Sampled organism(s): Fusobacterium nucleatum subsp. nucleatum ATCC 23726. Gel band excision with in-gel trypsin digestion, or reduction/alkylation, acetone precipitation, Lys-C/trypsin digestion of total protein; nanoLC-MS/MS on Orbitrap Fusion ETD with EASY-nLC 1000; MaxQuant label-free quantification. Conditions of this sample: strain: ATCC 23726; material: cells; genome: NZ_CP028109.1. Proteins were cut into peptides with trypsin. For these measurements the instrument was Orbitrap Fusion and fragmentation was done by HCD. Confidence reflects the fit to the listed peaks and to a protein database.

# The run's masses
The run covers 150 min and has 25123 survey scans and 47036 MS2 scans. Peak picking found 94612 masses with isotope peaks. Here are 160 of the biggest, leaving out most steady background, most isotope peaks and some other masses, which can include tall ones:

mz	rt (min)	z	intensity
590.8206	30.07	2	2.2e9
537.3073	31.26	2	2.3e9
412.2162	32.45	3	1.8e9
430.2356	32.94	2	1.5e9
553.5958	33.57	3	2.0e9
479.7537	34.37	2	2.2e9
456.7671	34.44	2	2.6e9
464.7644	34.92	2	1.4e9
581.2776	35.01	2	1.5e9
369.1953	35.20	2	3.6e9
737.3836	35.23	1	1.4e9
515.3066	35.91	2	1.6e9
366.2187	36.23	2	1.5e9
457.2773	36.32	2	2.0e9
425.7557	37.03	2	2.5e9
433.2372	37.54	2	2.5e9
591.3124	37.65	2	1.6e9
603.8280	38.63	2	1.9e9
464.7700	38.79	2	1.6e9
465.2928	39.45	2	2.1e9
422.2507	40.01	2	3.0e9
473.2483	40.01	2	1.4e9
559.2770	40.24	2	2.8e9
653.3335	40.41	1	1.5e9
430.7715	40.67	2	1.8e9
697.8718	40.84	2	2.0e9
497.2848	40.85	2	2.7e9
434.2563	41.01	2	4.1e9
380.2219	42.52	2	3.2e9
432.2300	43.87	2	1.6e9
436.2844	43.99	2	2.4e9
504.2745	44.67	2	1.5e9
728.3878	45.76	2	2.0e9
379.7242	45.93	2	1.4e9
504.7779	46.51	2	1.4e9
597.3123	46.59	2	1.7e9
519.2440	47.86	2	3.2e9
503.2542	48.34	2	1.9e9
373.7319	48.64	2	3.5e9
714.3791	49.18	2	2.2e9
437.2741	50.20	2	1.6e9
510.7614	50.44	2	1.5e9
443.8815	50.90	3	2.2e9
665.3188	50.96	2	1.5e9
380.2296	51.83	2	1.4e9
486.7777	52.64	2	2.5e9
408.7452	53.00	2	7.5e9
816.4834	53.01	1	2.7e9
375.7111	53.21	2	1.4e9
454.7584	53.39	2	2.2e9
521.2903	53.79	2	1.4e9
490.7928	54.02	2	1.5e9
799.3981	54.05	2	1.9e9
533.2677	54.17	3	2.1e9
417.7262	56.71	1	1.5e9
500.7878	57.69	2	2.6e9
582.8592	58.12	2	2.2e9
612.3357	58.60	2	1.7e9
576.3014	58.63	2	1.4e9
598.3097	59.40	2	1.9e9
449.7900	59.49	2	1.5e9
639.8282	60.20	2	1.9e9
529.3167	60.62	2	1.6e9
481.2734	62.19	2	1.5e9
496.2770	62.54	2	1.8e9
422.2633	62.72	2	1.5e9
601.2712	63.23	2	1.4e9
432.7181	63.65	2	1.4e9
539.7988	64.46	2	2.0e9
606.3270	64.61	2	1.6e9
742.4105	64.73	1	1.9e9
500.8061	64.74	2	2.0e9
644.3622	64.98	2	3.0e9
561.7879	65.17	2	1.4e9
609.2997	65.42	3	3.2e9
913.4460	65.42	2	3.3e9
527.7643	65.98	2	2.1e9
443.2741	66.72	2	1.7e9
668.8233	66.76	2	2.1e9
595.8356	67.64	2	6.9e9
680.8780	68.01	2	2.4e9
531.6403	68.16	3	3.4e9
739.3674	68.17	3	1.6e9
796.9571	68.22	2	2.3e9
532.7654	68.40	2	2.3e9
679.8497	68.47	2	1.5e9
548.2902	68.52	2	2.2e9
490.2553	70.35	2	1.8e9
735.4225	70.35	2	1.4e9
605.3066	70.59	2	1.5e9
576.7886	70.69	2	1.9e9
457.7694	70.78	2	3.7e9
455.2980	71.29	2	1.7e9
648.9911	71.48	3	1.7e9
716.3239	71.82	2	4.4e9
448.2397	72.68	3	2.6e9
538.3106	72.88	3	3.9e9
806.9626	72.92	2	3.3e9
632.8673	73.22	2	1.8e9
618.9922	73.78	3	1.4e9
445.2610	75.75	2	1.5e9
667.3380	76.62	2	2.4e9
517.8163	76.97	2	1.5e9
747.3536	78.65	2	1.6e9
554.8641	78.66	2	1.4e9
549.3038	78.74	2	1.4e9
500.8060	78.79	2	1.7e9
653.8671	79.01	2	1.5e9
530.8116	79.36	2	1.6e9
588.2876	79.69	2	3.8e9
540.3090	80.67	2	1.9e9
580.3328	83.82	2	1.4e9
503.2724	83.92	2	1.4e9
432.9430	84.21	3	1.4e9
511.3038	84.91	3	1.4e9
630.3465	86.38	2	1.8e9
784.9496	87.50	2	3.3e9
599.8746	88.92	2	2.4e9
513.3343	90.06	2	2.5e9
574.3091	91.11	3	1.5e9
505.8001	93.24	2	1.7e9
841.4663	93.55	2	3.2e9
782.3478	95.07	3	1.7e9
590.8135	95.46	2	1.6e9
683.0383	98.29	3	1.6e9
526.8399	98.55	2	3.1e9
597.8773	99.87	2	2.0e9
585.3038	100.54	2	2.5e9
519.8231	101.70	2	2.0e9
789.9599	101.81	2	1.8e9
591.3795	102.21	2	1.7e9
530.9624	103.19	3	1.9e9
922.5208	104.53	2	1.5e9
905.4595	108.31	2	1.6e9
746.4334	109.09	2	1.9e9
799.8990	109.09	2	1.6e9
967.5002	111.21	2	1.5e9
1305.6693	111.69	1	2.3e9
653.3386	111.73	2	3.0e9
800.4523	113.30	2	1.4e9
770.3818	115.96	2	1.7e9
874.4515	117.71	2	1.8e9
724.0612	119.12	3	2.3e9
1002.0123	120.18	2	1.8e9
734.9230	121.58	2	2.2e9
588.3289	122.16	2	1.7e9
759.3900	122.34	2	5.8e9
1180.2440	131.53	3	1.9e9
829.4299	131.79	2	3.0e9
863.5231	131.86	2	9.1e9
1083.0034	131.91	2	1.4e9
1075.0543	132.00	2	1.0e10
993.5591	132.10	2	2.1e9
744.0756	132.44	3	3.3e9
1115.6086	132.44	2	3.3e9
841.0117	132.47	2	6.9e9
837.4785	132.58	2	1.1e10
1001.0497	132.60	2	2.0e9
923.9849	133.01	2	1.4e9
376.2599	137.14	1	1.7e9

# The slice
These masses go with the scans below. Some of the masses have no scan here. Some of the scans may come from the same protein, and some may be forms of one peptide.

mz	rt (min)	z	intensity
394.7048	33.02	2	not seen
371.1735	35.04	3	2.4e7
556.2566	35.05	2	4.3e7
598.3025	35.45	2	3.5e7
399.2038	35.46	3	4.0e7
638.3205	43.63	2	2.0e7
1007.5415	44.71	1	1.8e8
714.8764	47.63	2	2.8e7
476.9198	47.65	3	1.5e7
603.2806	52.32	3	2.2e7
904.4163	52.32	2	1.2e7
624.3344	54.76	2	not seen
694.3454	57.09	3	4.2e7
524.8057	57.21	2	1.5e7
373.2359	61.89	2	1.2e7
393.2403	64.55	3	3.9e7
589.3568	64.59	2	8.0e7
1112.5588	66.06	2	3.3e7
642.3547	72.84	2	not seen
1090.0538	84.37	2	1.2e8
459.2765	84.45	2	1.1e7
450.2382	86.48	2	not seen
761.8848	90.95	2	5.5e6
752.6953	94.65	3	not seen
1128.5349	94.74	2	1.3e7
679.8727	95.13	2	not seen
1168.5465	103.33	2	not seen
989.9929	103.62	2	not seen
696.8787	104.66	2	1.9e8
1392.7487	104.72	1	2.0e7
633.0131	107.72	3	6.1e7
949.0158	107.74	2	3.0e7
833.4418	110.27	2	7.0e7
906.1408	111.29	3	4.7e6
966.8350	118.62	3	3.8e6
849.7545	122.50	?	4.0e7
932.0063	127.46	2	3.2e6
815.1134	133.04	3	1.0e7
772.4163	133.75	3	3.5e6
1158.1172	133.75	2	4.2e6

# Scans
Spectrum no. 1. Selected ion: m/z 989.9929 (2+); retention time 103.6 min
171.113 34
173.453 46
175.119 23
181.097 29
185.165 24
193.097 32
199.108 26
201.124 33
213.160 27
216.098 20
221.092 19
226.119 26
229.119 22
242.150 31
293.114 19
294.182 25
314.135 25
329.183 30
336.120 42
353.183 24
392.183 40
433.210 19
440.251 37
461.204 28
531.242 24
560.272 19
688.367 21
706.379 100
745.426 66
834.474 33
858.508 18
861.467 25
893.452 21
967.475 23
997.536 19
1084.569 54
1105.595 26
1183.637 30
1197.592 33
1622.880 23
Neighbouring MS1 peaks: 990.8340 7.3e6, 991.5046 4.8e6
First choice: not identified

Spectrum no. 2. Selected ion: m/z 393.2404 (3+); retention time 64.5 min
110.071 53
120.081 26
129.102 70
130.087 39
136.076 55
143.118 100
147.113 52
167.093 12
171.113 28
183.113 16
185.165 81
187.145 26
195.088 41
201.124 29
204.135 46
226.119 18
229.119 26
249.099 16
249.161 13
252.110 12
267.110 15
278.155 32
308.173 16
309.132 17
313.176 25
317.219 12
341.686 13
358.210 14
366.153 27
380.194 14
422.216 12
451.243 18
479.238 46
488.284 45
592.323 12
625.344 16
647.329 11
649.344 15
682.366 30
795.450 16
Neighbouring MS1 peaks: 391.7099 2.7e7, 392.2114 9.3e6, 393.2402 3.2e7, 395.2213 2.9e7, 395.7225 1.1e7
First choice: VLGILGHGNIGK
Confidence: near certain
From: D-3-phosphoglycerate dehydrogenase (FN0965, Q8REX0)
What each peak is:
- a2, 185.165
- y1-H2O, 129.102
- imm. H, 110.071
- y1, 147.113
- y2, 204.135
- y5, 488.284
- y1-NH3, 130.087
- y7, 682.366
- int GHGN, 366.153
- y6++, 313.176
- int HGN, 309.132
- y8, 795.450
- int LGH, 308.173
- y6, 625.344
- y7++, 341.686
- int HGNI, 422.216
- int GHG, 252.110
- y3, 317.219

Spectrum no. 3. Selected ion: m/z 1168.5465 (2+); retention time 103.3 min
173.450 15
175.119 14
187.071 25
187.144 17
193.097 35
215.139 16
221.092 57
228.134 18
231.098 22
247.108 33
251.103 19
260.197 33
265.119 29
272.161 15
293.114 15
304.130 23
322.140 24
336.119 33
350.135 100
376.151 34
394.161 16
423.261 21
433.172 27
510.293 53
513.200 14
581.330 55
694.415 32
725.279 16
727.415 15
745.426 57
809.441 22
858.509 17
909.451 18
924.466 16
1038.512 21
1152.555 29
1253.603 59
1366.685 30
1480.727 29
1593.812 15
First choice: YGEYTELNLTNNDDIASYLK
Confidence: near certain
From: D-3-phosphoglycerate dehydrogenase (FN0965, Q8REX0)
What each peak is:
- b3, 350.135
- y11, 1253.603
- b2, 221.092
- y5, 581.330
- y4, 510.293
- a2, 193.097
- int EYT-H2O, 376.151
- y2, 260.197
- int YT-H2O, 247.108
- y6, 694.415
- y12, 1366.685
- y10, 1152.555
- y13, 1480.727
- int YT, 265.119
- int GE, 187.071
- a3, 322.140
- int TE, 231.098
- y7, 809.441
- y3, 423.261
- y9, 1038.512
- int SY, 251.103
- int LN, 228.134
- int LT-CO, 187.144
- int LT, 215.139
- int EYT, 394.161
- b6-H2O, 725.279
- y8, 924.466
- int IAS, 272.161
- int EY, 293.114
- y14, 1593.812
- b4, 513.200

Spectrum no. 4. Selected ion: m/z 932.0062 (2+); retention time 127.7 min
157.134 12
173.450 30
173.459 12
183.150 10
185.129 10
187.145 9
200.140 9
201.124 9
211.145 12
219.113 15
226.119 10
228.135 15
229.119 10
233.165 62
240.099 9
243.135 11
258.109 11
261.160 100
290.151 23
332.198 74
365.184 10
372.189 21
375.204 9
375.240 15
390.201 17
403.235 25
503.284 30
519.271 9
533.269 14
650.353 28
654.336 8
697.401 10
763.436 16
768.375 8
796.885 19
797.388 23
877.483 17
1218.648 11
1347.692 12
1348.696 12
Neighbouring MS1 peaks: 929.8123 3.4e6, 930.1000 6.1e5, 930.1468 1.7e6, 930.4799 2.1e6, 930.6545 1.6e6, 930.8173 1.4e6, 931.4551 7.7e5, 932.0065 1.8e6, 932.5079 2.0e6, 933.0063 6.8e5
First choice: LFAAIENNLNLFLENK
Confidence: near certain
From: D-3-phosphoglycerate dehydrogenase (FN0965, Q8REX0)
What each peak is:
- b2, 261.160
- b3, 332.198
- a2, 233.165
- y4, 503.284
- y5, 650.353
- b4, 403.235
- int FAA, 290.151
- y3-H2O, 372.189
- y7, 877.483
- y3, 390.201
- y6, 763.436
- int NL, 228.135
- int FA, 219.113
- a4, 375.240
- int AI-CO, 157.134
- y11 iso1, 1348.696
- y11, 1347.692
- int IE, 243.135
- y10, 1218.648
- int AI, 185.129
- int NLF, 375.204
- int NL-CO, 200.140

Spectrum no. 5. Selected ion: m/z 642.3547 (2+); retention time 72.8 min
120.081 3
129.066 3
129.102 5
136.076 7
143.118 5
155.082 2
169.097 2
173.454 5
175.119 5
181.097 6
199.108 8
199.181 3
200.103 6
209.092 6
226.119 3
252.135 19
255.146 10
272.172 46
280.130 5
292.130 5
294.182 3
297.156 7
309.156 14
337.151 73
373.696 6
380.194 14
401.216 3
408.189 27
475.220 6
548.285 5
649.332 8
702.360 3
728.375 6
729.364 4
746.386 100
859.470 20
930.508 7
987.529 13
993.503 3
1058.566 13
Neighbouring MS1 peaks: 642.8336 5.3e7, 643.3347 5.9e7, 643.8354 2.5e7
First choice: KGEAIYTNIFK
Confidence: toss-up
From: TIGR02687 family protein (HMPREF0397_1327, D5RDP2), if the peptide is right
What each peak is:
- b7-NH3, 746.386
- imm. Y, 136.076
- b3-H2O, 297.156
- b7-NH3++, 373.696
- y1-H2O, 129.102
- imm. F, 120.081
- y2, 294.182
- b2-NH3, 169.097
Probable co-eluting peptide: EPAGALPTFEPR (2+, m/z 642.83): y1 175.119, y2 272.172, y3 401.216, y4 548.285, y5 649.332, y7 859.470, y8 930.508, y9 987.529, y10 1058.566

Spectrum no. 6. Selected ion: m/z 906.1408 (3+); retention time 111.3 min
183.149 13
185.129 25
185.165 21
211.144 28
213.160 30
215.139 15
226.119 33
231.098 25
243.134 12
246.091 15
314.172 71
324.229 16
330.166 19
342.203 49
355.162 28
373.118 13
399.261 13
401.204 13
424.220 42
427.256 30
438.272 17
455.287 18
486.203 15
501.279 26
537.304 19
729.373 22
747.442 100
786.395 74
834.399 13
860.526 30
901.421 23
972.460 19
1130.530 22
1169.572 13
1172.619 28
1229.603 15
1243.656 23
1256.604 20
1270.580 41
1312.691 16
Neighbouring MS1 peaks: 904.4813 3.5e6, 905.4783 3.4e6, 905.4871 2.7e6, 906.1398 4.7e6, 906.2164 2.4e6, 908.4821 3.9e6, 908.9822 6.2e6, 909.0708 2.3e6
First choice: ASGSGLQFVHGGASPQEMIIPLINYK via the M+2 peak
Confidence: toss-up
From: TIGR02687 family protein (HMPREF0397_1327, D5RDP2), if the peptide is right
What each peak is:
- y6, 747.442
- y3, 424.220
- y7, 860.526
- int PQE, 355.162
- b14, 1256.604
- y4, 537.304
- int PLIN, 438.272
- int IIP, 324.229
- int PQEM, 486.203
- b13, 1169.572

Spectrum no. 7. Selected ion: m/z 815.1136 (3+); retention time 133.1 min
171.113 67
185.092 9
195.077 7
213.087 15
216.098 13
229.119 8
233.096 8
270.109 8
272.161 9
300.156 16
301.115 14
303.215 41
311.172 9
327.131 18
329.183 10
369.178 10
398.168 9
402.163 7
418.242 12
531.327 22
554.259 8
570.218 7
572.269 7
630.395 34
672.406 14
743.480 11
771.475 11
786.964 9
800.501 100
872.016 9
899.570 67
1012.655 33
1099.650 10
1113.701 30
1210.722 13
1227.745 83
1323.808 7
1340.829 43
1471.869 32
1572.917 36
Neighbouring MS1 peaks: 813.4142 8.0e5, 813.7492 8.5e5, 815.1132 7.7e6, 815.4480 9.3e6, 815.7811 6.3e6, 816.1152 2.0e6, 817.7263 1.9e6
First choice: AVETGGADGLTMINTLVGIVLDRK
Confidence: near certain
From: Dihydroorotate dehydrogenase B (NAD(+)), catalytic subunit (pyrD, Q8RG85)
What each peak is:
- y7, 800.501
- y11, 1227.745
- b2, 171.113
- y8, 899.570
- y12, 1340.829
- y2, 303.215
- y14, 1572.917
- y5, 630.395
- y9, 1012.655
- y13, 1471.869
- y10, 1113.701
- y4, 531.327
- b3, 300.156
- int GGAD, 301.115
- int NT, 216.098
- y11-NH3, 1210.722
- y3, 418.242
- y6, 743.480
- int INT, 329.183
- a3, 272.161
- int INT-H2O, 311.172
- y16++, 872.016
- y14++, 786.964
- int VE, 229.119
- int TM, 233.096
- y12-NH3, 1323.808

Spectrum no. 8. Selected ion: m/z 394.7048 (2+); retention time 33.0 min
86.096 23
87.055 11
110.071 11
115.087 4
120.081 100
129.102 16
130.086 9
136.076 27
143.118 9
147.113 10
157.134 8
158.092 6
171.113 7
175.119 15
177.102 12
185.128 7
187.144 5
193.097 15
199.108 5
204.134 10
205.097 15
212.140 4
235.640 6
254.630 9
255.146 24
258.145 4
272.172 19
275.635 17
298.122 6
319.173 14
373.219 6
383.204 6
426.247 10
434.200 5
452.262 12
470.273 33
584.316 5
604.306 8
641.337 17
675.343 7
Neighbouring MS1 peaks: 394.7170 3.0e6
First choice: FGNPTPR
Confidence: near certain
From: Dihydroorotate dehydrogenase B (NAD(+)), catalytic subunit (pyrD, Q8RG85)
What each peak is:
- imm. F, 120.081
- y4, 470.273
- y2-NH3, 255.146
- y2, 272.172
- y6, 641.337
- y1, 175.119
- b2, 205.097
- y4-H2O, 452.262
- a2, 177.102
- imm. N, 87.055
- int PT-CO, 171.113
- y4++, 235.640
- y3, 373.219
- y1-NH3, 158.092
- y5, 584.316
- int PT, 199.108

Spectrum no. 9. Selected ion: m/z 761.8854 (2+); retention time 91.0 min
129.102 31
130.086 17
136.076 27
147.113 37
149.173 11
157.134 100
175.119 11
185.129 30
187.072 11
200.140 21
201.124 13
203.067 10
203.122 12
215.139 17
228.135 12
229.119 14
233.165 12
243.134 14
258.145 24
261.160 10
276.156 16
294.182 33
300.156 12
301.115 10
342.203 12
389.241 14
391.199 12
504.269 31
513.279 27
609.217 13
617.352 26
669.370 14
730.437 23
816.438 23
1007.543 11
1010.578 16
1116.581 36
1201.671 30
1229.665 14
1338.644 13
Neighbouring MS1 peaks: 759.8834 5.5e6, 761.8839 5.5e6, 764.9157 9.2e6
First choice: AIDSENYLLDIEK
Confidence: near certain
From: TIGR02687 family protein (HMPREF0397_1327, D5RDP2)
What each peak is:
- a2, 157.134
- y1, 147.113
- y4, 504.269
- y1-H2O, 129.102
- b2, 185.129
- imm. Y, 136.076
- y5, 617.352
- y2-H2O, 258.145
- y6, 730.437
- y1-NH3, 130.086
- int IE-CO, 215.139
- y2, 276.156
- int ID, 229.119
- int IE, 243.134
- y3, 389.241
- int ID-CO, 201.124
- y11, 1338.644
- int NYL, 391.199
- b3, 300.156
- int LLD, 342.203
- y8, 1007.543
- int DS, 203.067
Probable co-eluting peptide: RLGADGVFVGSGIFK (2+, m/z 761.93): y2 294.182, b5 513.279, b7 669.370, b8 816.438, b12 1116.581, b13 1229.665

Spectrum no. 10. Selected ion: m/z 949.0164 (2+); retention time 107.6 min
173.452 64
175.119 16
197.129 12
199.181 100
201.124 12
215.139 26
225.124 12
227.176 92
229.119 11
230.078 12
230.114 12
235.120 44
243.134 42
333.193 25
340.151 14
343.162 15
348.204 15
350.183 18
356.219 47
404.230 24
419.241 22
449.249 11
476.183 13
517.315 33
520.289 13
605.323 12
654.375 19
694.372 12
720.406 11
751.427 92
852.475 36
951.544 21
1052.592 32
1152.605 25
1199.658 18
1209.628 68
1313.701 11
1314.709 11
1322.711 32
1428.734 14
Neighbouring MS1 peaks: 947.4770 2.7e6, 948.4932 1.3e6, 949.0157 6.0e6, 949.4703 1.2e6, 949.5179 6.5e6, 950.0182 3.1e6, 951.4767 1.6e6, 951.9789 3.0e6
First choice: LLELDNFTVTPHLAWK
Confidence: near certain
From: D-3-phosphoglycerate dehydrogenase (FN0965, Q8REX0)
What each peak is:
- a2, 199.181
- b2, 227.176
- y6, 751.427
- b3, 356.219
- int PH, 235.120
- int LE, 243.134
- y7, 852.475
- y4, 517.315
- y9, 1052.592
- int LE-CO, 215.139
- y2, 333.193
- y3, 404.230
- int PHLA, 419.241
- y8, 951.544
- y5, 654.375
- y10, 1199.658
- int PHL, 348.204
- int LDN, 343.162
- y12, 1428.734
- int PHLAW, 605.323
- int DN, 230.078
- int TV, 201.124
- int LE-H2O, 225.124
- int LD, 229.119
- y11 iso1, 1314.709
- int TPHL, 449.249
- y11, 1313.701

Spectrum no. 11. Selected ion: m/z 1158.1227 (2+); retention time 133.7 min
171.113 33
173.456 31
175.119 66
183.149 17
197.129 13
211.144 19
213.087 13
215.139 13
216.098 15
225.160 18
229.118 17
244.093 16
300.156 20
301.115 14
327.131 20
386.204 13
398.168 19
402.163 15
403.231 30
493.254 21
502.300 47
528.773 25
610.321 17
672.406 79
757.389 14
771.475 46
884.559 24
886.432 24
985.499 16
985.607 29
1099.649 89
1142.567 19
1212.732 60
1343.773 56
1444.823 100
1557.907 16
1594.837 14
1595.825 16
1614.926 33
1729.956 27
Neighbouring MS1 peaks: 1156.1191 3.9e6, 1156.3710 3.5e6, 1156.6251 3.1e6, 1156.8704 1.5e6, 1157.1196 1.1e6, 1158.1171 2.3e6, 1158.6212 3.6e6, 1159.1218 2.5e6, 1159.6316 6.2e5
Relative to scan 7, this peptide measures about 128.09 Da lighter. Shared peaks include that scan's b2 and b3. Shifted by that mass: that scan's y4 to 403.231 (y3 here), y5 to 502.300 (y4 here), y7 to 672.406 (y6 here), y8 to 771.475 (y7 here), y9 to 884.559 (y8 here).
First choice: AVETGGADGLTMINTLVGIVLDR
Confidence: near certain
From: Dihydroorotate dehydrogenase B (NAD(+)), catalytic subunit (pyrD, Q8RG85)
What each peak is:
- y13, 1444.823
- y10, 1099.649
- y6, 672.406
- y1, 175.119
- y11, 1212.732
- y12, 1343.773
- y4, 502.300
- y7, 771.475
- y15, 1614.926
- b2, 171.113
- y3, 403.231
- y9, 985.607
- y16, 1729.956
- y8, 884.559
- b3, 300.156
- int VE, 229.118
- int GAD, 244.093
- y14, 1557.907
- int NT, 216.098
- int GGAD, 301.115
- int LT, 215.139
- y3-NH3, 386.204
- int LT-H2O, 197.129

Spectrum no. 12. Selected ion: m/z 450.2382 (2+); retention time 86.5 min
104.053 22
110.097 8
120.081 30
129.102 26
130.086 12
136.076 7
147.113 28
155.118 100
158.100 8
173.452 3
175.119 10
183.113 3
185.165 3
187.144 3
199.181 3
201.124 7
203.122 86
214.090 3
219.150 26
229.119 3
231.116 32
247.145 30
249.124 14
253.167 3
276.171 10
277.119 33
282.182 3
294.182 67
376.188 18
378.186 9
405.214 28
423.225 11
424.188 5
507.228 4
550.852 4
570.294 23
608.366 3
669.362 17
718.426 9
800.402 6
First choice: VMVFEFK
Confidence: near certain
From: Recombination factor protein RarA (HMPREF0397_0137, D5RAA2)
What each peak is:
- a2, 203.122
- y2, 294.182
- int FE, 277.119
- b2, 231.116
- imm. F, 120.081
- int VF, 247.145
- y1, 147.113
- y3-H2O, 405.214
- y1-H2O, 129.102
- int VF-CO, 219.150
- y4, 570.294
- imm. M, 104.053
- int VFE, 376.188
- y5, 669.362
- int FE-CO, 249.124
- y1-NH3, 130.086
- y3, 423.225
- y2-H2O, 276.171
- int MVF, 378.186
- y6, 800.402
- int FEF, 424.188
- int MVFE, 507.228

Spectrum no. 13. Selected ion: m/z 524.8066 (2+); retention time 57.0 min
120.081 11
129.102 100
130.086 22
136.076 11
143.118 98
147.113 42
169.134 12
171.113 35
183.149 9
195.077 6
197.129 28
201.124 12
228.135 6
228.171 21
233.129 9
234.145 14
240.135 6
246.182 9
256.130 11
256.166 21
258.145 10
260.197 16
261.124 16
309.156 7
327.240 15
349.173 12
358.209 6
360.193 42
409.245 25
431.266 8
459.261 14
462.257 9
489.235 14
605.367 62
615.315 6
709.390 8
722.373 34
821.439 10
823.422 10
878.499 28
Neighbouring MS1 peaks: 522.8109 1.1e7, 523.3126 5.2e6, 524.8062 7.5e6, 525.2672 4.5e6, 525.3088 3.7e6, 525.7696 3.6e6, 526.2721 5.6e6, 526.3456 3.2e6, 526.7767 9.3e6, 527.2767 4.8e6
First choice: AVSSVPVYVK
Confidence: near certain
From: Dihydroorotate dehydrogenase B (NAD(+)), catalytic subunit (pyrD, Q8RG85)
What each peak is:
- y1-H2O, 129.102
- a2, 143.118
- y5, 605.367
- y1, 147.113
- int PVY, 360.193
- b2, 171.113
- int VP, 197.129
- y8, 878.499
- y3, 409.245
- y1-NH3, 130.086
- y2-H2O, 228.171
- int VPVY, 459.261
- int VP-CO, 169.134
- imm. Y, 136.076
- b3, 258.145
- y2, 246.182
- b3-H2O, 240.135

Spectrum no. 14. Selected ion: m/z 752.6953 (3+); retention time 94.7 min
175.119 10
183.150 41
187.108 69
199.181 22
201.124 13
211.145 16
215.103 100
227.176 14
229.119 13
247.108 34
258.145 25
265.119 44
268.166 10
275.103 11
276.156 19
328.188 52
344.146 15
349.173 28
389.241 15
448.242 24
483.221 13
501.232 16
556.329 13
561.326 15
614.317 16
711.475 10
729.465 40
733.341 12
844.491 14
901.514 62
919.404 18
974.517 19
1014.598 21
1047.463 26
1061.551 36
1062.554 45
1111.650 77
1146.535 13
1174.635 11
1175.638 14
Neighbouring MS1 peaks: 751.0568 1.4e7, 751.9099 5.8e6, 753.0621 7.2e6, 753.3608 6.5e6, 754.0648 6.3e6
First choice: EYTDNLENRFELDEVLEK
Confidence: toss-up
From: D-3-phosphoglycerate dehydrogenase (FN0965, Q8REX0), if the peptide is right
What each peak is:
- a2, 265.119
- y2-H2O, 258.145
- y8, 974.517
- y2, 276.156
- y3, 389.241
- b2-H2O, 275.103
Probable co-eluting peptide: DVLLSGGDALLVSDK (2+, m/z 751.41): b2 215.103, b3 328.188, y3 349.173, y4 448.242, y5 561.326, y11 1061.551, y12 1174.635

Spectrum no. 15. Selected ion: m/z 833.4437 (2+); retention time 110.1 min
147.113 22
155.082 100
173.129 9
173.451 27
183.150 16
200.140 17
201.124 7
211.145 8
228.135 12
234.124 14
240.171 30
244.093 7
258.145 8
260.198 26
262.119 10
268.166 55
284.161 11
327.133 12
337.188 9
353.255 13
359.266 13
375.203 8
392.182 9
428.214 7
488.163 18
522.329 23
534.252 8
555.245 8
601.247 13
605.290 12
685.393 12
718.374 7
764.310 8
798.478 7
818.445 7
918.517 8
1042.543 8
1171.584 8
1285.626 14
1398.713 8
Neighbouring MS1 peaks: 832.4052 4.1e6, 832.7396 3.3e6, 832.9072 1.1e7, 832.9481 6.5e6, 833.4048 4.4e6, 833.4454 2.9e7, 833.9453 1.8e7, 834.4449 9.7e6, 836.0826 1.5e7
First choice: GPIINEEDLYYVLK
Confidence: near certain
From: D-3-phosphoglycerate dehydrogenase (FN0965, Q8REX0)
What each peak is:
- b2, 155.082
- b3, 268.166
- a3, 240.171
- y2, 260.198
- y4, 522.329
- y1, 147.113
- int NEED, 488.163
- int IN-CO, 200.140
- int PI-CO, 183.150
- y10, 1285.626
- y3, 359.266
- y5, 685.393
- int IN, 228.135
- int YY, 327.133
- int DLY, 392.182
- y8, 1042.543
- int PI, 211.145
- y11, 1398.713
- int DLYY, 555.245
- y9, 1171.584
- y6, 798.478
- int NE, 244.093

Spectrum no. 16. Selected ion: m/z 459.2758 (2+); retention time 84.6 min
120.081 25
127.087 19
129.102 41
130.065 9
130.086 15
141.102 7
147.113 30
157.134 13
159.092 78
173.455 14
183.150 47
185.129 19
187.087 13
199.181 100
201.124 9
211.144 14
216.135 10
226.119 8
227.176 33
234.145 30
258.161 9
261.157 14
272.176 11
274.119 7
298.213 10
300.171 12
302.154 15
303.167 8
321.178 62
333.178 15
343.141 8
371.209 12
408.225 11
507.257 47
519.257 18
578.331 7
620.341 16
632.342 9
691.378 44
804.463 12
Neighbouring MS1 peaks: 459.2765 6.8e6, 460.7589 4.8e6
First choice: LLALWSSK
Confidence: near certain
From: TIGR02687 family protein (HMPREF0397_1327, D5RDP2)
What each peak is:
- a2, 199.181
- imm. W, 159.092
- y3, 321.178
- y4, 507.257
- y6, 691.378
- y1-H2O, 129.102
- b2, 227.176
- y1, 147.113
- y2, 234.145
- int LA, 185.129
- y5, 620.341
- y1-NH3, 130.086
- int LA-CO, 157.134
- y7, 804.463
- int ALW, 371.209
- int LW, 300.171
- int LW-CO, 272.176
- y2-H2O, 216.135
- b3, 298.213
- y3-H2O, 303.167
- int WS, 274.119

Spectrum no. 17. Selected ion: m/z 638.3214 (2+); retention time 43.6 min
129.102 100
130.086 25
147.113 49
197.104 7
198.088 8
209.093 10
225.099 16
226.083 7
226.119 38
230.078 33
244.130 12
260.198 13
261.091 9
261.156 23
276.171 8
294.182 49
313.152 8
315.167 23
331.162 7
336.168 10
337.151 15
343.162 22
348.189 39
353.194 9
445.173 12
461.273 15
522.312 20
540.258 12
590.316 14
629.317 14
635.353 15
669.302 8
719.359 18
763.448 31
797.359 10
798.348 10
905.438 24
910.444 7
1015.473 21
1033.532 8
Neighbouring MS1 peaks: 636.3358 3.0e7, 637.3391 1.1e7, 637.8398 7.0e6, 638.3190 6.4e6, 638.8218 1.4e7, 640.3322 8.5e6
First choice: QNKWEEISNK
Confidence: near certain
From: D-3-phosphoglycerate dehydrogenase (FN0965, Q8REX0)
What each peak is:
- y1-H2O, 129.102
- y1, 147.113
- y3, 348.189
- y1-NH3, 130.086
- y7, 905.438
- y2, 261.156
- int ISN, 315.167
- y6, 719.359
- b2-H2O, 225.099
- y4, 461.273
- p-H2O++, 629.317
- y5, 590.316
- b4-NH3, 540.258
- int WEE, 445.173
- y2-NH3, 244.130
- b6-H2O, 797.359
- b6-NH3, 798.348
- b3-H2O, 353.194
- y8, 1033.532
- b5-NH3, 669.302
- y3-NH3, 331.162
- b2-NH3, 226.083
- b7-H2O, 910.444

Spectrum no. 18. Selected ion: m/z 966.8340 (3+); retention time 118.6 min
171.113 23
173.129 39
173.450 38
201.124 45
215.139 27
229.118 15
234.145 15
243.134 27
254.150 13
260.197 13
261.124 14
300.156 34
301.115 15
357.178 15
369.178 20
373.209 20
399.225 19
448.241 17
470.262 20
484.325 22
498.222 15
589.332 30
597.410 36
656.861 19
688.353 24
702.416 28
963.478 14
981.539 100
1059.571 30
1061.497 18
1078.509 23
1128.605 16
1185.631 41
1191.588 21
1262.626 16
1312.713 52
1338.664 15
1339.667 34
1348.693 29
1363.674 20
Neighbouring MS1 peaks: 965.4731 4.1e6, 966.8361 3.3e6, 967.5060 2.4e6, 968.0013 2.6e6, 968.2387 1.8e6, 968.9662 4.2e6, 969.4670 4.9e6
First choice: VAETSSGMLNAIGLQNPGVDEIISNQLK
Confidence: very likely
From: Dihydroorotate dehydrogenase B (NAD(+)), catalytic subunit (pyrD, Q8RG85)
What each peak is:
- y12, 1312.713
- b3, 300.156
- y5, 589.332
- y9, 1059.571
- y6, 702.416
- b2, 171.113
- int PGVD, 369.178
- y12++, 656.861
- b11, 1061.497
- int PGVDE, 498.222
- y2, 260.197
- int PGV, 254.150
Probable co-eluting peptide: ELLTEYGFPGDDIPVIR (2+, m/z 967.50): b2 243.134, y4 484.325, y5 597.410, y9 981.539, y10 1128.605, y11 1185.631, y12 1348.693

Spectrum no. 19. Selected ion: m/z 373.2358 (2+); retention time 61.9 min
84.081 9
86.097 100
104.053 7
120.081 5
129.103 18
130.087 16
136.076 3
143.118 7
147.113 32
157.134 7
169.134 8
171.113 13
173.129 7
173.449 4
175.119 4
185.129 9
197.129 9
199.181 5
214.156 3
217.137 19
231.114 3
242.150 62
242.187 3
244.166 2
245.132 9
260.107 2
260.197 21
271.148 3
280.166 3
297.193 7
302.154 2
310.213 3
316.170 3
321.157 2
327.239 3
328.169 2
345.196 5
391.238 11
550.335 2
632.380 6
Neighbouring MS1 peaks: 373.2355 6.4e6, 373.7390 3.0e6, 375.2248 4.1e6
First choice: LGAIMIK
Confidence: near certain
From: Dihydroorotate dehydrogenase B (NAD(+)), catalytic subunit (pyrD, Q8RG85)
What each peak is:
- imm. L/I, 86.097
- b3, 242.150
- y1, 147.113
- y2, 260.197
- int IM-CO, 217.137
- y1-H2O, 129.103
- y1-NH3, 130.087
- b2, 171.113
- y3, 391.238
- int IM, 245.132
- imm. K-NH3, 84.081
- int AI, 185.129
- imm. M, 104.053
- a2, 143.118
- int AI-CO, 157.134
- y6, 632.380
- int AIM, 316.170
- y2-H2O, 242.187
- a3, 214.156

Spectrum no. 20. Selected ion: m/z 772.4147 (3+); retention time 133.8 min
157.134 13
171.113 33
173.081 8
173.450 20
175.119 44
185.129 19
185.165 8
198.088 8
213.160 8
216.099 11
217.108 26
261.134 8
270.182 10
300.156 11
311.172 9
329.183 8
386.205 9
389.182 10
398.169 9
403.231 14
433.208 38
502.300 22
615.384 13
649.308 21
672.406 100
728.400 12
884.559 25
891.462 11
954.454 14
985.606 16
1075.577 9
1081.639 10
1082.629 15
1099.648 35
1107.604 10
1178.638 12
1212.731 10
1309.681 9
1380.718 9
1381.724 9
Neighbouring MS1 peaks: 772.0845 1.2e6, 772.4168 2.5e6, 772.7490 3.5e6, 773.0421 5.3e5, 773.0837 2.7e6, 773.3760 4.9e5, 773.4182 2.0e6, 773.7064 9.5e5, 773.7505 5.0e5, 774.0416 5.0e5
The same neutral mass as scan 11, at another charge and at about the same time. Shared peaks include scan 11's y1, y3, y4, y6, y8, y9, y10 and y11.
First choice: AVETGGADGLTMINTLVGIVLDR
Confidence: near certain
From: Dihydroorotate dehydrogenase B (NAD(+)), catalytic subunit (pyrD, Q8RG85)
What each peak is:
- y6, 672.406
- y1, 175.119
- y10, 1099.648
- b2, 171.113
- y8, 884.559
- y4, 502.300
- y9, 985.606
- y10-NH3, 1082.629
- b11-H2O, 954.454
- y3, 403.231
- y5, 615.384
- int NT, 216.099
- b3, 300.156
- int LVG, 270.182
- y11, 1212.731
- y10-H2O, 1081.639
- y3-NH3, 386.205
- int INT-H2O, 311.172
- int LV-CO, 185.165
- int NT-H2O, 198.088
- int LV, 213.160
- int INT, 329.183

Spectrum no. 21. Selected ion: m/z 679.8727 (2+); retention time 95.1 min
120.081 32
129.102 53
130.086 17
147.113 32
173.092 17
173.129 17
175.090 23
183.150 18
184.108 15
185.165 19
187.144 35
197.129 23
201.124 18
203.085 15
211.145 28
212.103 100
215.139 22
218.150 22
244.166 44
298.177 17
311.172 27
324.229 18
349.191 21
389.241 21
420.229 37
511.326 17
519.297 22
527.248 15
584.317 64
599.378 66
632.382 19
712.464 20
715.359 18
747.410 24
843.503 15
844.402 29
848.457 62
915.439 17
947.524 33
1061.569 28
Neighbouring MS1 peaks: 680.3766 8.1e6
First choice: LSPNVTDIVAMAK
Confidence: near certain
From: Dihydroorotate dehydrogenase B (NAD(+)), catalytic subunit (pyrD, Q8RG85)
What each peak is:
- y8, 848.457
- y1-H2O, 129.102
- y4, 420.229
- y9, 947.524
- y1, 147.113
- y10, 1061.569
- int PNV, 311.172
- y7, 747.410
- y2, 218.150
- y5, 519.297
- y3, 349.191
- y6, 632.382
- b2, 201.124
- b3, 298.177
- y1-NH3, 130.086
- a2, 173.129
- int PNVTD, 527.248

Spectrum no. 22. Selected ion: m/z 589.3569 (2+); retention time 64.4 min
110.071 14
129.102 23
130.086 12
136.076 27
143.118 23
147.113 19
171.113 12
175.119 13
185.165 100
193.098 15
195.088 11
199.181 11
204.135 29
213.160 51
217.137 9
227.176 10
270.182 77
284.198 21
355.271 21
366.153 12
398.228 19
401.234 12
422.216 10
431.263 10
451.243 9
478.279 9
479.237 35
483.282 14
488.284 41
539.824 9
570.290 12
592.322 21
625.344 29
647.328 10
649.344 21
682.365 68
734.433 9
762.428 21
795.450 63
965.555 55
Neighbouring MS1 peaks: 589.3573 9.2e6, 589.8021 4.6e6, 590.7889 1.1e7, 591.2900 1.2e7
The same neutral mass as scan 2, in a different charge state and at about the same time. Recurring here: scan 2's y1, y2, y5, y6, y7 and y8.
First choice: VLGILGHGNIGK
Confidence: near certain
From: D-3-phosphoglycerate dehydrogenase (FN0965, Q8REX0)
What each peak is:
- a2, 185.165
- b3, 270.182
- y7, 682.365
- y8, 795.450
- y10, 965.555
- b2, 213.160
- y5, 488.284
- y6, 625.344
- y2, 204.135
- y1-H2O, 129.102
- int LG-CO, 143.118
- int LGI, 284.198
- y1, 147.113
- y8++, 398.228
- y10++, 483.282
- imm. H, 110.071
- int GHGN, 366.153
- y1-NH3, 130.086
- int LG, 171.113
- int IL-CO, 199.181
- int GH, 195.088
- int HGNI, 422.216
- int IL, 227.176
- y4, 431.263
- y11++, 539.824

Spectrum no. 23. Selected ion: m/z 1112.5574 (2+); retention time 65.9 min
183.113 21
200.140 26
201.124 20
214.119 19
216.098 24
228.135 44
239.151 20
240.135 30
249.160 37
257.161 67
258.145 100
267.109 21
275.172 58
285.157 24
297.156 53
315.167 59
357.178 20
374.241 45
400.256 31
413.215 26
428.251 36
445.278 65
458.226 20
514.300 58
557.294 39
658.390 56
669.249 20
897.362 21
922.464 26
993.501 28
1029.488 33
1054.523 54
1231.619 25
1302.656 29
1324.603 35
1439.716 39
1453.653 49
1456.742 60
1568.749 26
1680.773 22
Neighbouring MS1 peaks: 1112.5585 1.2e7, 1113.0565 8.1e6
First choice: VTNIEVEHADTDEIGGVAVQK
Confidence: near certain
From: FMN-binding domain protein (HMPREF0397_0299, D5RAR4)
What each peak is:
- y2-NH3, 258.145
- y2-H2O, 257.161
- y4, 445.278
- b3, 315.167
- y2, 275.172
- y7, 658.390
- y20-NH3++, 1054.523
- b3-H2O, 297.156
- b13, 1453.653
- y3, 374.241
- int NI, 228.135
- b5, 557.294
- y14, 1439.716
- b4, 428.251
- b12, 1324.603
- a4, 400.256
- y13, 1302.656
- b9, 993.501
- y15, 1568.749
- int NI-CO, 200.140
- b8, 922.464
- y12, 1231.619
- int TN, 216.098
- int GGVA, 285.157
- b16, 1680.773
- int EH, 267.109
- b2-H2O, 183.113
- int TNIE, 458.226
- int NIE, 357.178
- b2, 201.124
- int GGV, 214.119

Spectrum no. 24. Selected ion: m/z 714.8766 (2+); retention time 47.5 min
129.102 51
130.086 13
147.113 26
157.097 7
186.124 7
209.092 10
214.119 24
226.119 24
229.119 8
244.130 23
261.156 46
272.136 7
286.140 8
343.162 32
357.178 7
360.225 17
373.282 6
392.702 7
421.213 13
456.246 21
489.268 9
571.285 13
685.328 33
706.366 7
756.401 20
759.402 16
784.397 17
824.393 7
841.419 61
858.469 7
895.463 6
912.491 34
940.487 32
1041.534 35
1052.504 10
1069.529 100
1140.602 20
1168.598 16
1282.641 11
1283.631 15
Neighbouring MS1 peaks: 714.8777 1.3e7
First choice: RDLGENVGVEVNK
Confidence: near certain
From: Alkaline shock response membrane anchor protein AmaP (HMPREF0397_1888, D5RFA3)
What each peak is:
- b10, 1069.529
- b8, 841.419
- y1-H2O, 129.102
- y2, 261.156
- a10, 1041.534
- a9, 912.491
- b6, 685.328
- b9, 940.487
- int ENV, 343.162
- y1, 147.113
- int NV, 214.119
- y2-NH3, 244.130
- a7, 756.401
- y11-NH3, 1140.602
- y3, 360.225
- b7, 784.397
- b11, 1168.598
- b8++, 421.213
- b5, 571.285
- y1-NH3, 130.086
- b12, 1282.641
- b10-NH3, 1052.504
- y4, 489.268
- int DL, 229.119
- int DLG, 286.140
- y8, 858.469
- int VG, 157.097
- b2, 272.136
- b7++, 392.702
- int NV-CO, 186.124
- b8-NH3, 824.393
- p-NH3++, 706.366

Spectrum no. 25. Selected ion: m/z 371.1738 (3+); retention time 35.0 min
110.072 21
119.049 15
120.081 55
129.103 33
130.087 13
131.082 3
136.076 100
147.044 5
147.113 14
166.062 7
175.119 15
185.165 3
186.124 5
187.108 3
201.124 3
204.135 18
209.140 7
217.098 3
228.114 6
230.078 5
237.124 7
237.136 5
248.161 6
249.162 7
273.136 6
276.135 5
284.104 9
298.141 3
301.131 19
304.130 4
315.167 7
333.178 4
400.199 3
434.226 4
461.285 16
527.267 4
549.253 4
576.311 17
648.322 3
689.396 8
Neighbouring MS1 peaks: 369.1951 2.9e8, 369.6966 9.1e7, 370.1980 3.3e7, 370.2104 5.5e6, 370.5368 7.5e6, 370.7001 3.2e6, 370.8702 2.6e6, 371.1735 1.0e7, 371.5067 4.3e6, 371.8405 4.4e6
First choice: YYHVDTEGK
Confidence: very likely
From: D-3-phosphoglycerate dehydrogenase (FN0965, Q8REX0)
What each peak is:
- imm. Y, 136.076
- y1-H2O, 129.103
- imm. H, 110.072
- int YH, 301.131
- y2, 204.135
- y1, 147.113
- y1-NH3, 130.087
- int HV-CO, 209.140
- y3-H2O, 315.167
- int YH-CO, 273.136
- int HV, 237.136
- y2-H2O, 186.124
- y4, 434.226
- y3, 333.178
- y5, 549.253
- y2-NH3, 187.108
- y6, 648.322
- int YHV, 400.199

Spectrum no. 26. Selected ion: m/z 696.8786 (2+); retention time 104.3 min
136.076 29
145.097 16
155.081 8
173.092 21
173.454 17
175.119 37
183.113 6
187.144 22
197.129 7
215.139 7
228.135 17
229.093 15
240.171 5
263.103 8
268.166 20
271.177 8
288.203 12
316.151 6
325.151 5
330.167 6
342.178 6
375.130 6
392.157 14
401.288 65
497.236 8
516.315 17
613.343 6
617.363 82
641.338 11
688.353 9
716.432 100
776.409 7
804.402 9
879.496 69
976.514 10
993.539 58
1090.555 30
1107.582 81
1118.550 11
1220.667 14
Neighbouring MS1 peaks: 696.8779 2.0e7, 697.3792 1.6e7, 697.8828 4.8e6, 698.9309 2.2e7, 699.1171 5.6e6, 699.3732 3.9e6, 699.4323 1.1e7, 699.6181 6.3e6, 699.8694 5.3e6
First choice: ATINNYVTDLLR
Confidence: near certain
From: Alkaline shock response membrane anchor protein AmaP (HMPREF0397_1888, D5RFA3)
What each peak is:
- y6, 716.432
- y5, 617.363
- y9, 1107.582
- y7, 879.496
- y3, 401.288
- y8, 993.539
- y1, 175.119
- y9-NH3, 1090.555
- imm. Y, 136.076
- int TI-CO, 187.144
- b2, 173.092
- b3-H2O, 268.166
- int IN, 228.135
- y4, 516.315
- a2, 145.097
- int NN, 229.093
- y10, 1220.667
- int NNY, 392.157
- y2, 288.203
- y8-NH3, 976.514
- b2-H2O, 155.081
- y2-NH3, 271.177
- b5-NH3, 497.236
- int TI-H2O, 197.129
- int TI, 215.139
- int INN, 342.178
- int VTD, 316.151
- int TDL, 330.167

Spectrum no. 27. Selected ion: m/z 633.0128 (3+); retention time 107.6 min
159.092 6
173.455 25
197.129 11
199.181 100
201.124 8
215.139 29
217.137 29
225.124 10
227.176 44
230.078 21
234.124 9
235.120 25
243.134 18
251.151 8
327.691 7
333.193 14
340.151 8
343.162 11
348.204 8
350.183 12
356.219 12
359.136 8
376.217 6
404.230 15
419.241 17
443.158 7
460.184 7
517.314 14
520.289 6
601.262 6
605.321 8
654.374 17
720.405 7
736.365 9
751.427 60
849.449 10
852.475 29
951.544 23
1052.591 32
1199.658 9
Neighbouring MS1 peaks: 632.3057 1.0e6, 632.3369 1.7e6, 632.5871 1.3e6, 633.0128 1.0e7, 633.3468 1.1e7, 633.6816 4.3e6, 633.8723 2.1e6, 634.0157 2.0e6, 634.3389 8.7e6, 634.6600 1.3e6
The same neutral mass as scan 10, in a different charge state and at about the same time. Shared peaks include scan 10's y3, y4, y5, y6, y7, y8, y9 and y10.
First choice: LLELDNFTVTPHLAWK
Confidence: near certain
From: D-3-phosphoglycerate dehydrogenase (FN0965, Q8REX0)
What each peak is:
- a2, 199.181
- y6, 751.427
- b2, 227.176
- y9, 1052.591
- y7, 852.475
- int LE-CO, 215.139
- int PH, 235.120
- y8, 951.544
- int DN, 230.078
- int LE, 243.134
- y5, 654.374
- int PHLA, 419.241
- y3, 404.230
- y4, 517.314
- y2, 333.193
- b3, 356.219
- int LDN, 343.162
- int LE-H2O, 225.124
- y10, 1199.658
- int HL, 251.151
- int TV, 201.124
- int PHL, 348.204
- int PHLAW, 605.321
- y5++, 327.691
- y6++, 376.217
- imm. W, 159.092

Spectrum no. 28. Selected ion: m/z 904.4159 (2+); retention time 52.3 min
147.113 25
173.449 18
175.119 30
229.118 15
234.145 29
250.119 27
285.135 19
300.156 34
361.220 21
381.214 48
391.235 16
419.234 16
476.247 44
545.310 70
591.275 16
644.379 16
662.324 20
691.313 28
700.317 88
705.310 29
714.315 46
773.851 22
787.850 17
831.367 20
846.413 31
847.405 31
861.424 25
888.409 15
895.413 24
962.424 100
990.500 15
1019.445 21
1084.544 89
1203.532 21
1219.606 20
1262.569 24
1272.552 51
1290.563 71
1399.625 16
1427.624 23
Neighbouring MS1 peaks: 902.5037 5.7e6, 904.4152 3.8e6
First choice: FGEEIRDDGPSSHFSK
Confidence: near certain
From: Phospho-N-acetylmuramoyl-pentapeptide-transferase (mraY, Q8RDQ0)
What each peak is:
- b8, 962.424
- b12, 1290.563
- b12-H2O, 1272.552
- y3, 381.214
- b13++, 714.315
- y8, 846.413
- b7, 847.405
- b13-H2O++, 705.310
- y2, 234.145
- y1, 147.113
- a12, 1262.569
- p-H2O++, 895.413
- b13, 1427.624
- b9, 1019.445
- b11, 1203.532
- b15++, 831.367
- int HF, 285.135
- b14++, 787.850
- a13, 1399.625

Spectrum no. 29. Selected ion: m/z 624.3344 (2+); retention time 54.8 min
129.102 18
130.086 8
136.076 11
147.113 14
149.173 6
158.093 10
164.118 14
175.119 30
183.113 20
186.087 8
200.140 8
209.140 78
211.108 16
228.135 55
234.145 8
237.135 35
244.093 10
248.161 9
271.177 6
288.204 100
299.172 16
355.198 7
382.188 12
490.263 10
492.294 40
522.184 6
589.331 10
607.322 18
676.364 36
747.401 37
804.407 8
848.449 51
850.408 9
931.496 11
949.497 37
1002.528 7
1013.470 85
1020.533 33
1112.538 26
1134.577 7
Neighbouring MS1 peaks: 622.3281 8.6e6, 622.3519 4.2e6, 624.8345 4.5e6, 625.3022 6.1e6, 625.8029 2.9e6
First choice: LNATTASVSDIR
Confidence: near certain
From: Recombination factor protein RarA (HMPREF0397_0137, D5RAA2)
What each peak is:
- y2, 288.204
- b2, 228.135
- y8, 848.449
- y7, 747.401
- y9, 949.497
- y6, 676.364
- y10, 1020.533
- y1, 175.119
- b3, 299.172
- b2-NH3, 211.108
- y4, 490.263
- y1-NH3, 158.093
- y5, 589.331
- int NA, 186.087
- a2, 200.140
- y10-H2O, 1002.528
- y11, 1134.577
- a3, 271.177
Probable co-eluting peptide: HVYQDDIGFR (2+, m/z 625.30): b2 237.135, y4 492.294, y5 607.322, y7 850.408, y8 1013.470, y9 1112.538

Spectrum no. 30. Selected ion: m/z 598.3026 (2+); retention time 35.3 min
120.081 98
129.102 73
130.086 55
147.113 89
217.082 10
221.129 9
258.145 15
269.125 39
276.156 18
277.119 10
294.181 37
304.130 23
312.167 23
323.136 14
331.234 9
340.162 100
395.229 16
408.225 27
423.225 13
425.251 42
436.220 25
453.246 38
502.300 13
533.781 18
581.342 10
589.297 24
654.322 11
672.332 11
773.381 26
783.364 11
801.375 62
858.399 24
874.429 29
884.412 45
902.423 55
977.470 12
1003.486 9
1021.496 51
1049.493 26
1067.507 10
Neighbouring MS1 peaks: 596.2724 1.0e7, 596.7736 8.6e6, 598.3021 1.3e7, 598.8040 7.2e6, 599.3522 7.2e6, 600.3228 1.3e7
First choice: EGVRETETFK
Confidence: near certain
From: Alkaline shock response membrane anchor protein AmaP (HMPREF0397_1888, D5RFA3)
What each peak is:
- imm. F, 120.081
- y1, 147.113
- y1-H2O, 129.102
- b7, 801.375
- b8, 902.423
- y1-NH3, 130.086
- a9, 1021.496
- b8-H2O, 884.412
- y2, 294.181
- a8, 874.429
- b9, 1049.493
- a7, 773.381
- p-H2O++, 589.297
- y9++, 533.781
- y3, 395.229
- a3, 258.145
- b6, 672.332
- b7-H2O, 783.364
- b6-H2O, 654.322

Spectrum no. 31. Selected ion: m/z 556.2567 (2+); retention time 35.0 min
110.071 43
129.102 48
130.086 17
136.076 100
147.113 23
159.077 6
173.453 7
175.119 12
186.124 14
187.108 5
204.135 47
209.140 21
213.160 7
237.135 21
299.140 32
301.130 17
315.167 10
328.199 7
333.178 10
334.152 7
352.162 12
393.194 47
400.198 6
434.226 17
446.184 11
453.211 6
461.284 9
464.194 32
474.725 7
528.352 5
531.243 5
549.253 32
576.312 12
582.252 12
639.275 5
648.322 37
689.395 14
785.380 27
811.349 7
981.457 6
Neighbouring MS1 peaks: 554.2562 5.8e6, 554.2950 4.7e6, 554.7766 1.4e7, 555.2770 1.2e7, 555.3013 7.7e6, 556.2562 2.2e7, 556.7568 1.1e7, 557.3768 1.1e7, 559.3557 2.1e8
The same neutral mass as scan 25, in a different charge state and at about the same time. Recurring here: scan 25's y1, y2, y3, y4, y5 and y6.
First choice: YYHVDTEGK
Confidence: near certain
From: D-3-phosphoglycerate dehydrogenase (FN0965, Q8REX0)
What each peak is:
- imm. Y, 136.076
- y1-H2O, 129.102
- y2, 204.135
- y7++, 393.194
- imm. H, 110.071
- y6, 648.322
- a2, 299.140
- y5, 549.253
- b3, 464.194
- y7, 785.380
- y1, 147.113
- int HV, 237.135
- int HV-CO, 209.140
- y1-NH3, 130.086
- y4, 434.226
- int YH, 301.130
- y2-H2O, 186.124
- int HVD, 352.162
- b3-H2O, 446.184
- y3, 333.178
- y3-H2O, 315.167
- y8++, 474.725
- int HVDT, 453.211
- int YHV, 400.198
- y2-NH3, 187.108
- y5-H2O, 531.243

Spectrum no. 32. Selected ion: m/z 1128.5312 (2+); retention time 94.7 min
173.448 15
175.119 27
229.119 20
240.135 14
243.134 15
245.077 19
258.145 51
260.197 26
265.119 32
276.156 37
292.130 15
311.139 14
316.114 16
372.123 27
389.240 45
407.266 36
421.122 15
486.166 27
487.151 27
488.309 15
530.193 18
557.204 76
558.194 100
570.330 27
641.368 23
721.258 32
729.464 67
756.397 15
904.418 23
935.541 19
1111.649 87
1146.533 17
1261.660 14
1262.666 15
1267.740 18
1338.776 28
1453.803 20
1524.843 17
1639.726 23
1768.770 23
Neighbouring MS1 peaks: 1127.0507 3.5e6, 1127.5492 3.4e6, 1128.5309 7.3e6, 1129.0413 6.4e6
First choice: EYTDNLENRFELDEVLEK
Confidence: toss-up
From: D-3-phosphoglycerate dehydrogenase (FN0965, Q8REX0), if the peptide is right
What each peak is:
- y2-H2O, 258.145
- y3, 389.240
- y2, 276.156
- a2, 265.119
- b13, 1639.726
- b14, 1768.770
- y4, 488.309

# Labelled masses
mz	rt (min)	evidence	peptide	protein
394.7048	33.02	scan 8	FGNPTPR	pyrD
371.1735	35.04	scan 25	YYHVDTEGK	D-3-phosphoglycerate dehydrogenase (Q8REX0)
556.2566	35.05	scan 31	YYHVDTEGK	D-3-phosphoglycerate dehydrogenase (Q8REX0)
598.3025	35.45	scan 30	EGVRETETFK	Alkaline shock response membrane anchor protein AmaP (D5RFA3)
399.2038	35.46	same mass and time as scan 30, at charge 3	EGVRETETFK	Alkaline shock response membrane anchor protein AmaP (D5RFA3)
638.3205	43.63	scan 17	QNKWEEISNK	D-3-phosphoglycerate dehydrogenase (Q8REX0)
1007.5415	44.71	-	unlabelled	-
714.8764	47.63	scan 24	RDLGENVGVEVNK	Alkaline shock response membrane anchor protein AmaP (D5RFA3)
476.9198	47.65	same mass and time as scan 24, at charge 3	RDLGENVGVEVNK	Alkaline shock response membrane anchor protein AmaP (D5RFA3)
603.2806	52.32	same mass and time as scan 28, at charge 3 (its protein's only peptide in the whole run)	FGEEIRDDGPSSHFSK	mraY (rests on one peptide)
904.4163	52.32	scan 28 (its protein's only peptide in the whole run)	FGEEIRDDGPSSHFSK	mraY (rests on one peptide)
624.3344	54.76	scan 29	LNATTASVSDIR	Recombination factor protein RarA (D5RAA2)
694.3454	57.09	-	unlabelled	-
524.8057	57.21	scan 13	AVSSVPVYVK	pyrD
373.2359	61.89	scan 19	LGAIMIK	pyrD
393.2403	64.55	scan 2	VLGILGHGNIGK	D-3-phosphoglycerate dehydrogenase (Q8REX0)
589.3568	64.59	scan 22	VLGILGHGNIGK	D-3-phosphoglycerate dehydrogenase (Q8REX0)
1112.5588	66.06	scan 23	VTNIEVEHADTDEIGGVAVQK	FMN-binding domain protein (D5RAR4)
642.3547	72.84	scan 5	KGEAIYTNIFK (uncertain)	TIGR02687 family protein (D5RDP2), if the peptide is right
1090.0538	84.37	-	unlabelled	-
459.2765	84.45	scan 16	LLALWSSK	TIGR02687 family protein (D5RDP2)
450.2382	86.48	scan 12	VMVFEFK	Recombination factor protein RarA (D5RAA2)
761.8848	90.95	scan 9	AIDSENYLLDIEK	TIGR02687 family protein (D5RDP2)
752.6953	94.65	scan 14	EYTDNLENRFELDEVLEK (uncertain)	D-3-phosphoglycerate dehydrogenase (Q8REX0), if the peptide is right
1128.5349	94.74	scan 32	EYTDNLENRFELDEVLEK (uncertain)	D-3-phosphoglycerate dehydrogenase (Q8REX0), if the peptide is right
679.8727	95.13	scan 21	LSPNVTDIVAMAK	pyrD
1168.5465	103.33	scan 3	YGEYTELNLTNNDDIASYLK	D-3-phosphoglycerate dehydrogenase (Q8REX0)
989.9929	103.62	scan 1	unlabelled	-
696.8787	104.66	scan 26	ATINNYVTDLLR	Alkaline shock response membrane anchor protein AmaP (D5RFA3)
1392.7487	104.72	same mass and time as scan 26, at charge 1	ATINNYVTDLLR	Alkaline shock response membrane anchor protein AmaP (D5RFA3)
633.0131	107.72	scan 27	LLELDNFTVTPHLAWK	D-3-phosphoglycerate dehydrogenase (Q8REX0)
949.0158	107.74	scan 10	LLELDNFTVTPHLAWK	D-3-phosphoglycerate dehydrogenase (Q8REX0)
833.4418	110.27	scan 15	GPIINEEDLYYVLK	D-3-phosphoglycerate dehydrogenase (Q8REX0)
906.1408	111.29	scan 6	ASGSGLQFVHGGASPQEMIIPLINYK via the M+2 peak (uncertain)	TIGR02687 family protein (D5RDP2), if the peptide is right
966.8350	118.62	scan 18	VAETSSGMLNAIGLQNPGVDEIISNQLK	pyrD
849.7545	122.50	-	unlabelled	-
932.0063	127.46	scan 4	LFAAIENNLNLFLENK	D-3-phosphoglycerate dehydrogenase (Q8REX0)
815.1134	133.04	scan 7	AVETGGADGLTMINTLVGIVLDRK	pyrD
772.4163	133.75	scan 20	AVETGGADGLTMINTLVGIVLDR	pyrD
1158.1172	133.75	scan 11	AVETGGADGLTMINTLVGIVLDR	pyrD

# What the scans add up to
- Scans 2, 3, 4, 10, 15, 17, 22, 25, 27 and 31: 7 peptides of D-3-phosphoglycerate dehydrogenase (FN0965, Q8REX0). These scans cover residues 28-47, 130-139, 143-163, 240-253, 276-291 and 299-314 of its 321 residues. Scans 14 and 32 may belong here too.
- Scans 7, 8, 11, 13, 18, 19, 20 and 21: 7 peptides of Dihydroorotate dehydrogenase B (NAD(+)), catalytic subunit (pyrD, Q8RG85). These scans cover residues 40-46, 54-88 and 157-203 of its 304 residues.
- Scans 9 and 16: 2 peptides of TIGR02687 family protein (HMPREF0397_1327, D5RDP2). These scans cover residues 93-105 and 432-439 of its 837 residues. Scans 5 and 6 may belong here too.
- Scans 12 and 29: 2 peptides of Recombination factor protein RarA (HMPREF0397_0137, D5RAA2). These scans cover residues 79-90 and 156-162 of its 407 residues.
- Scans 24, 26 and 30: 3 peptides of Alkaline shock response membrane anchor protein AmaP (HMPREF0397_1888, D5RFA3). These scans cover residues 98-109, 155-167 and 179-188 of its 206 residues.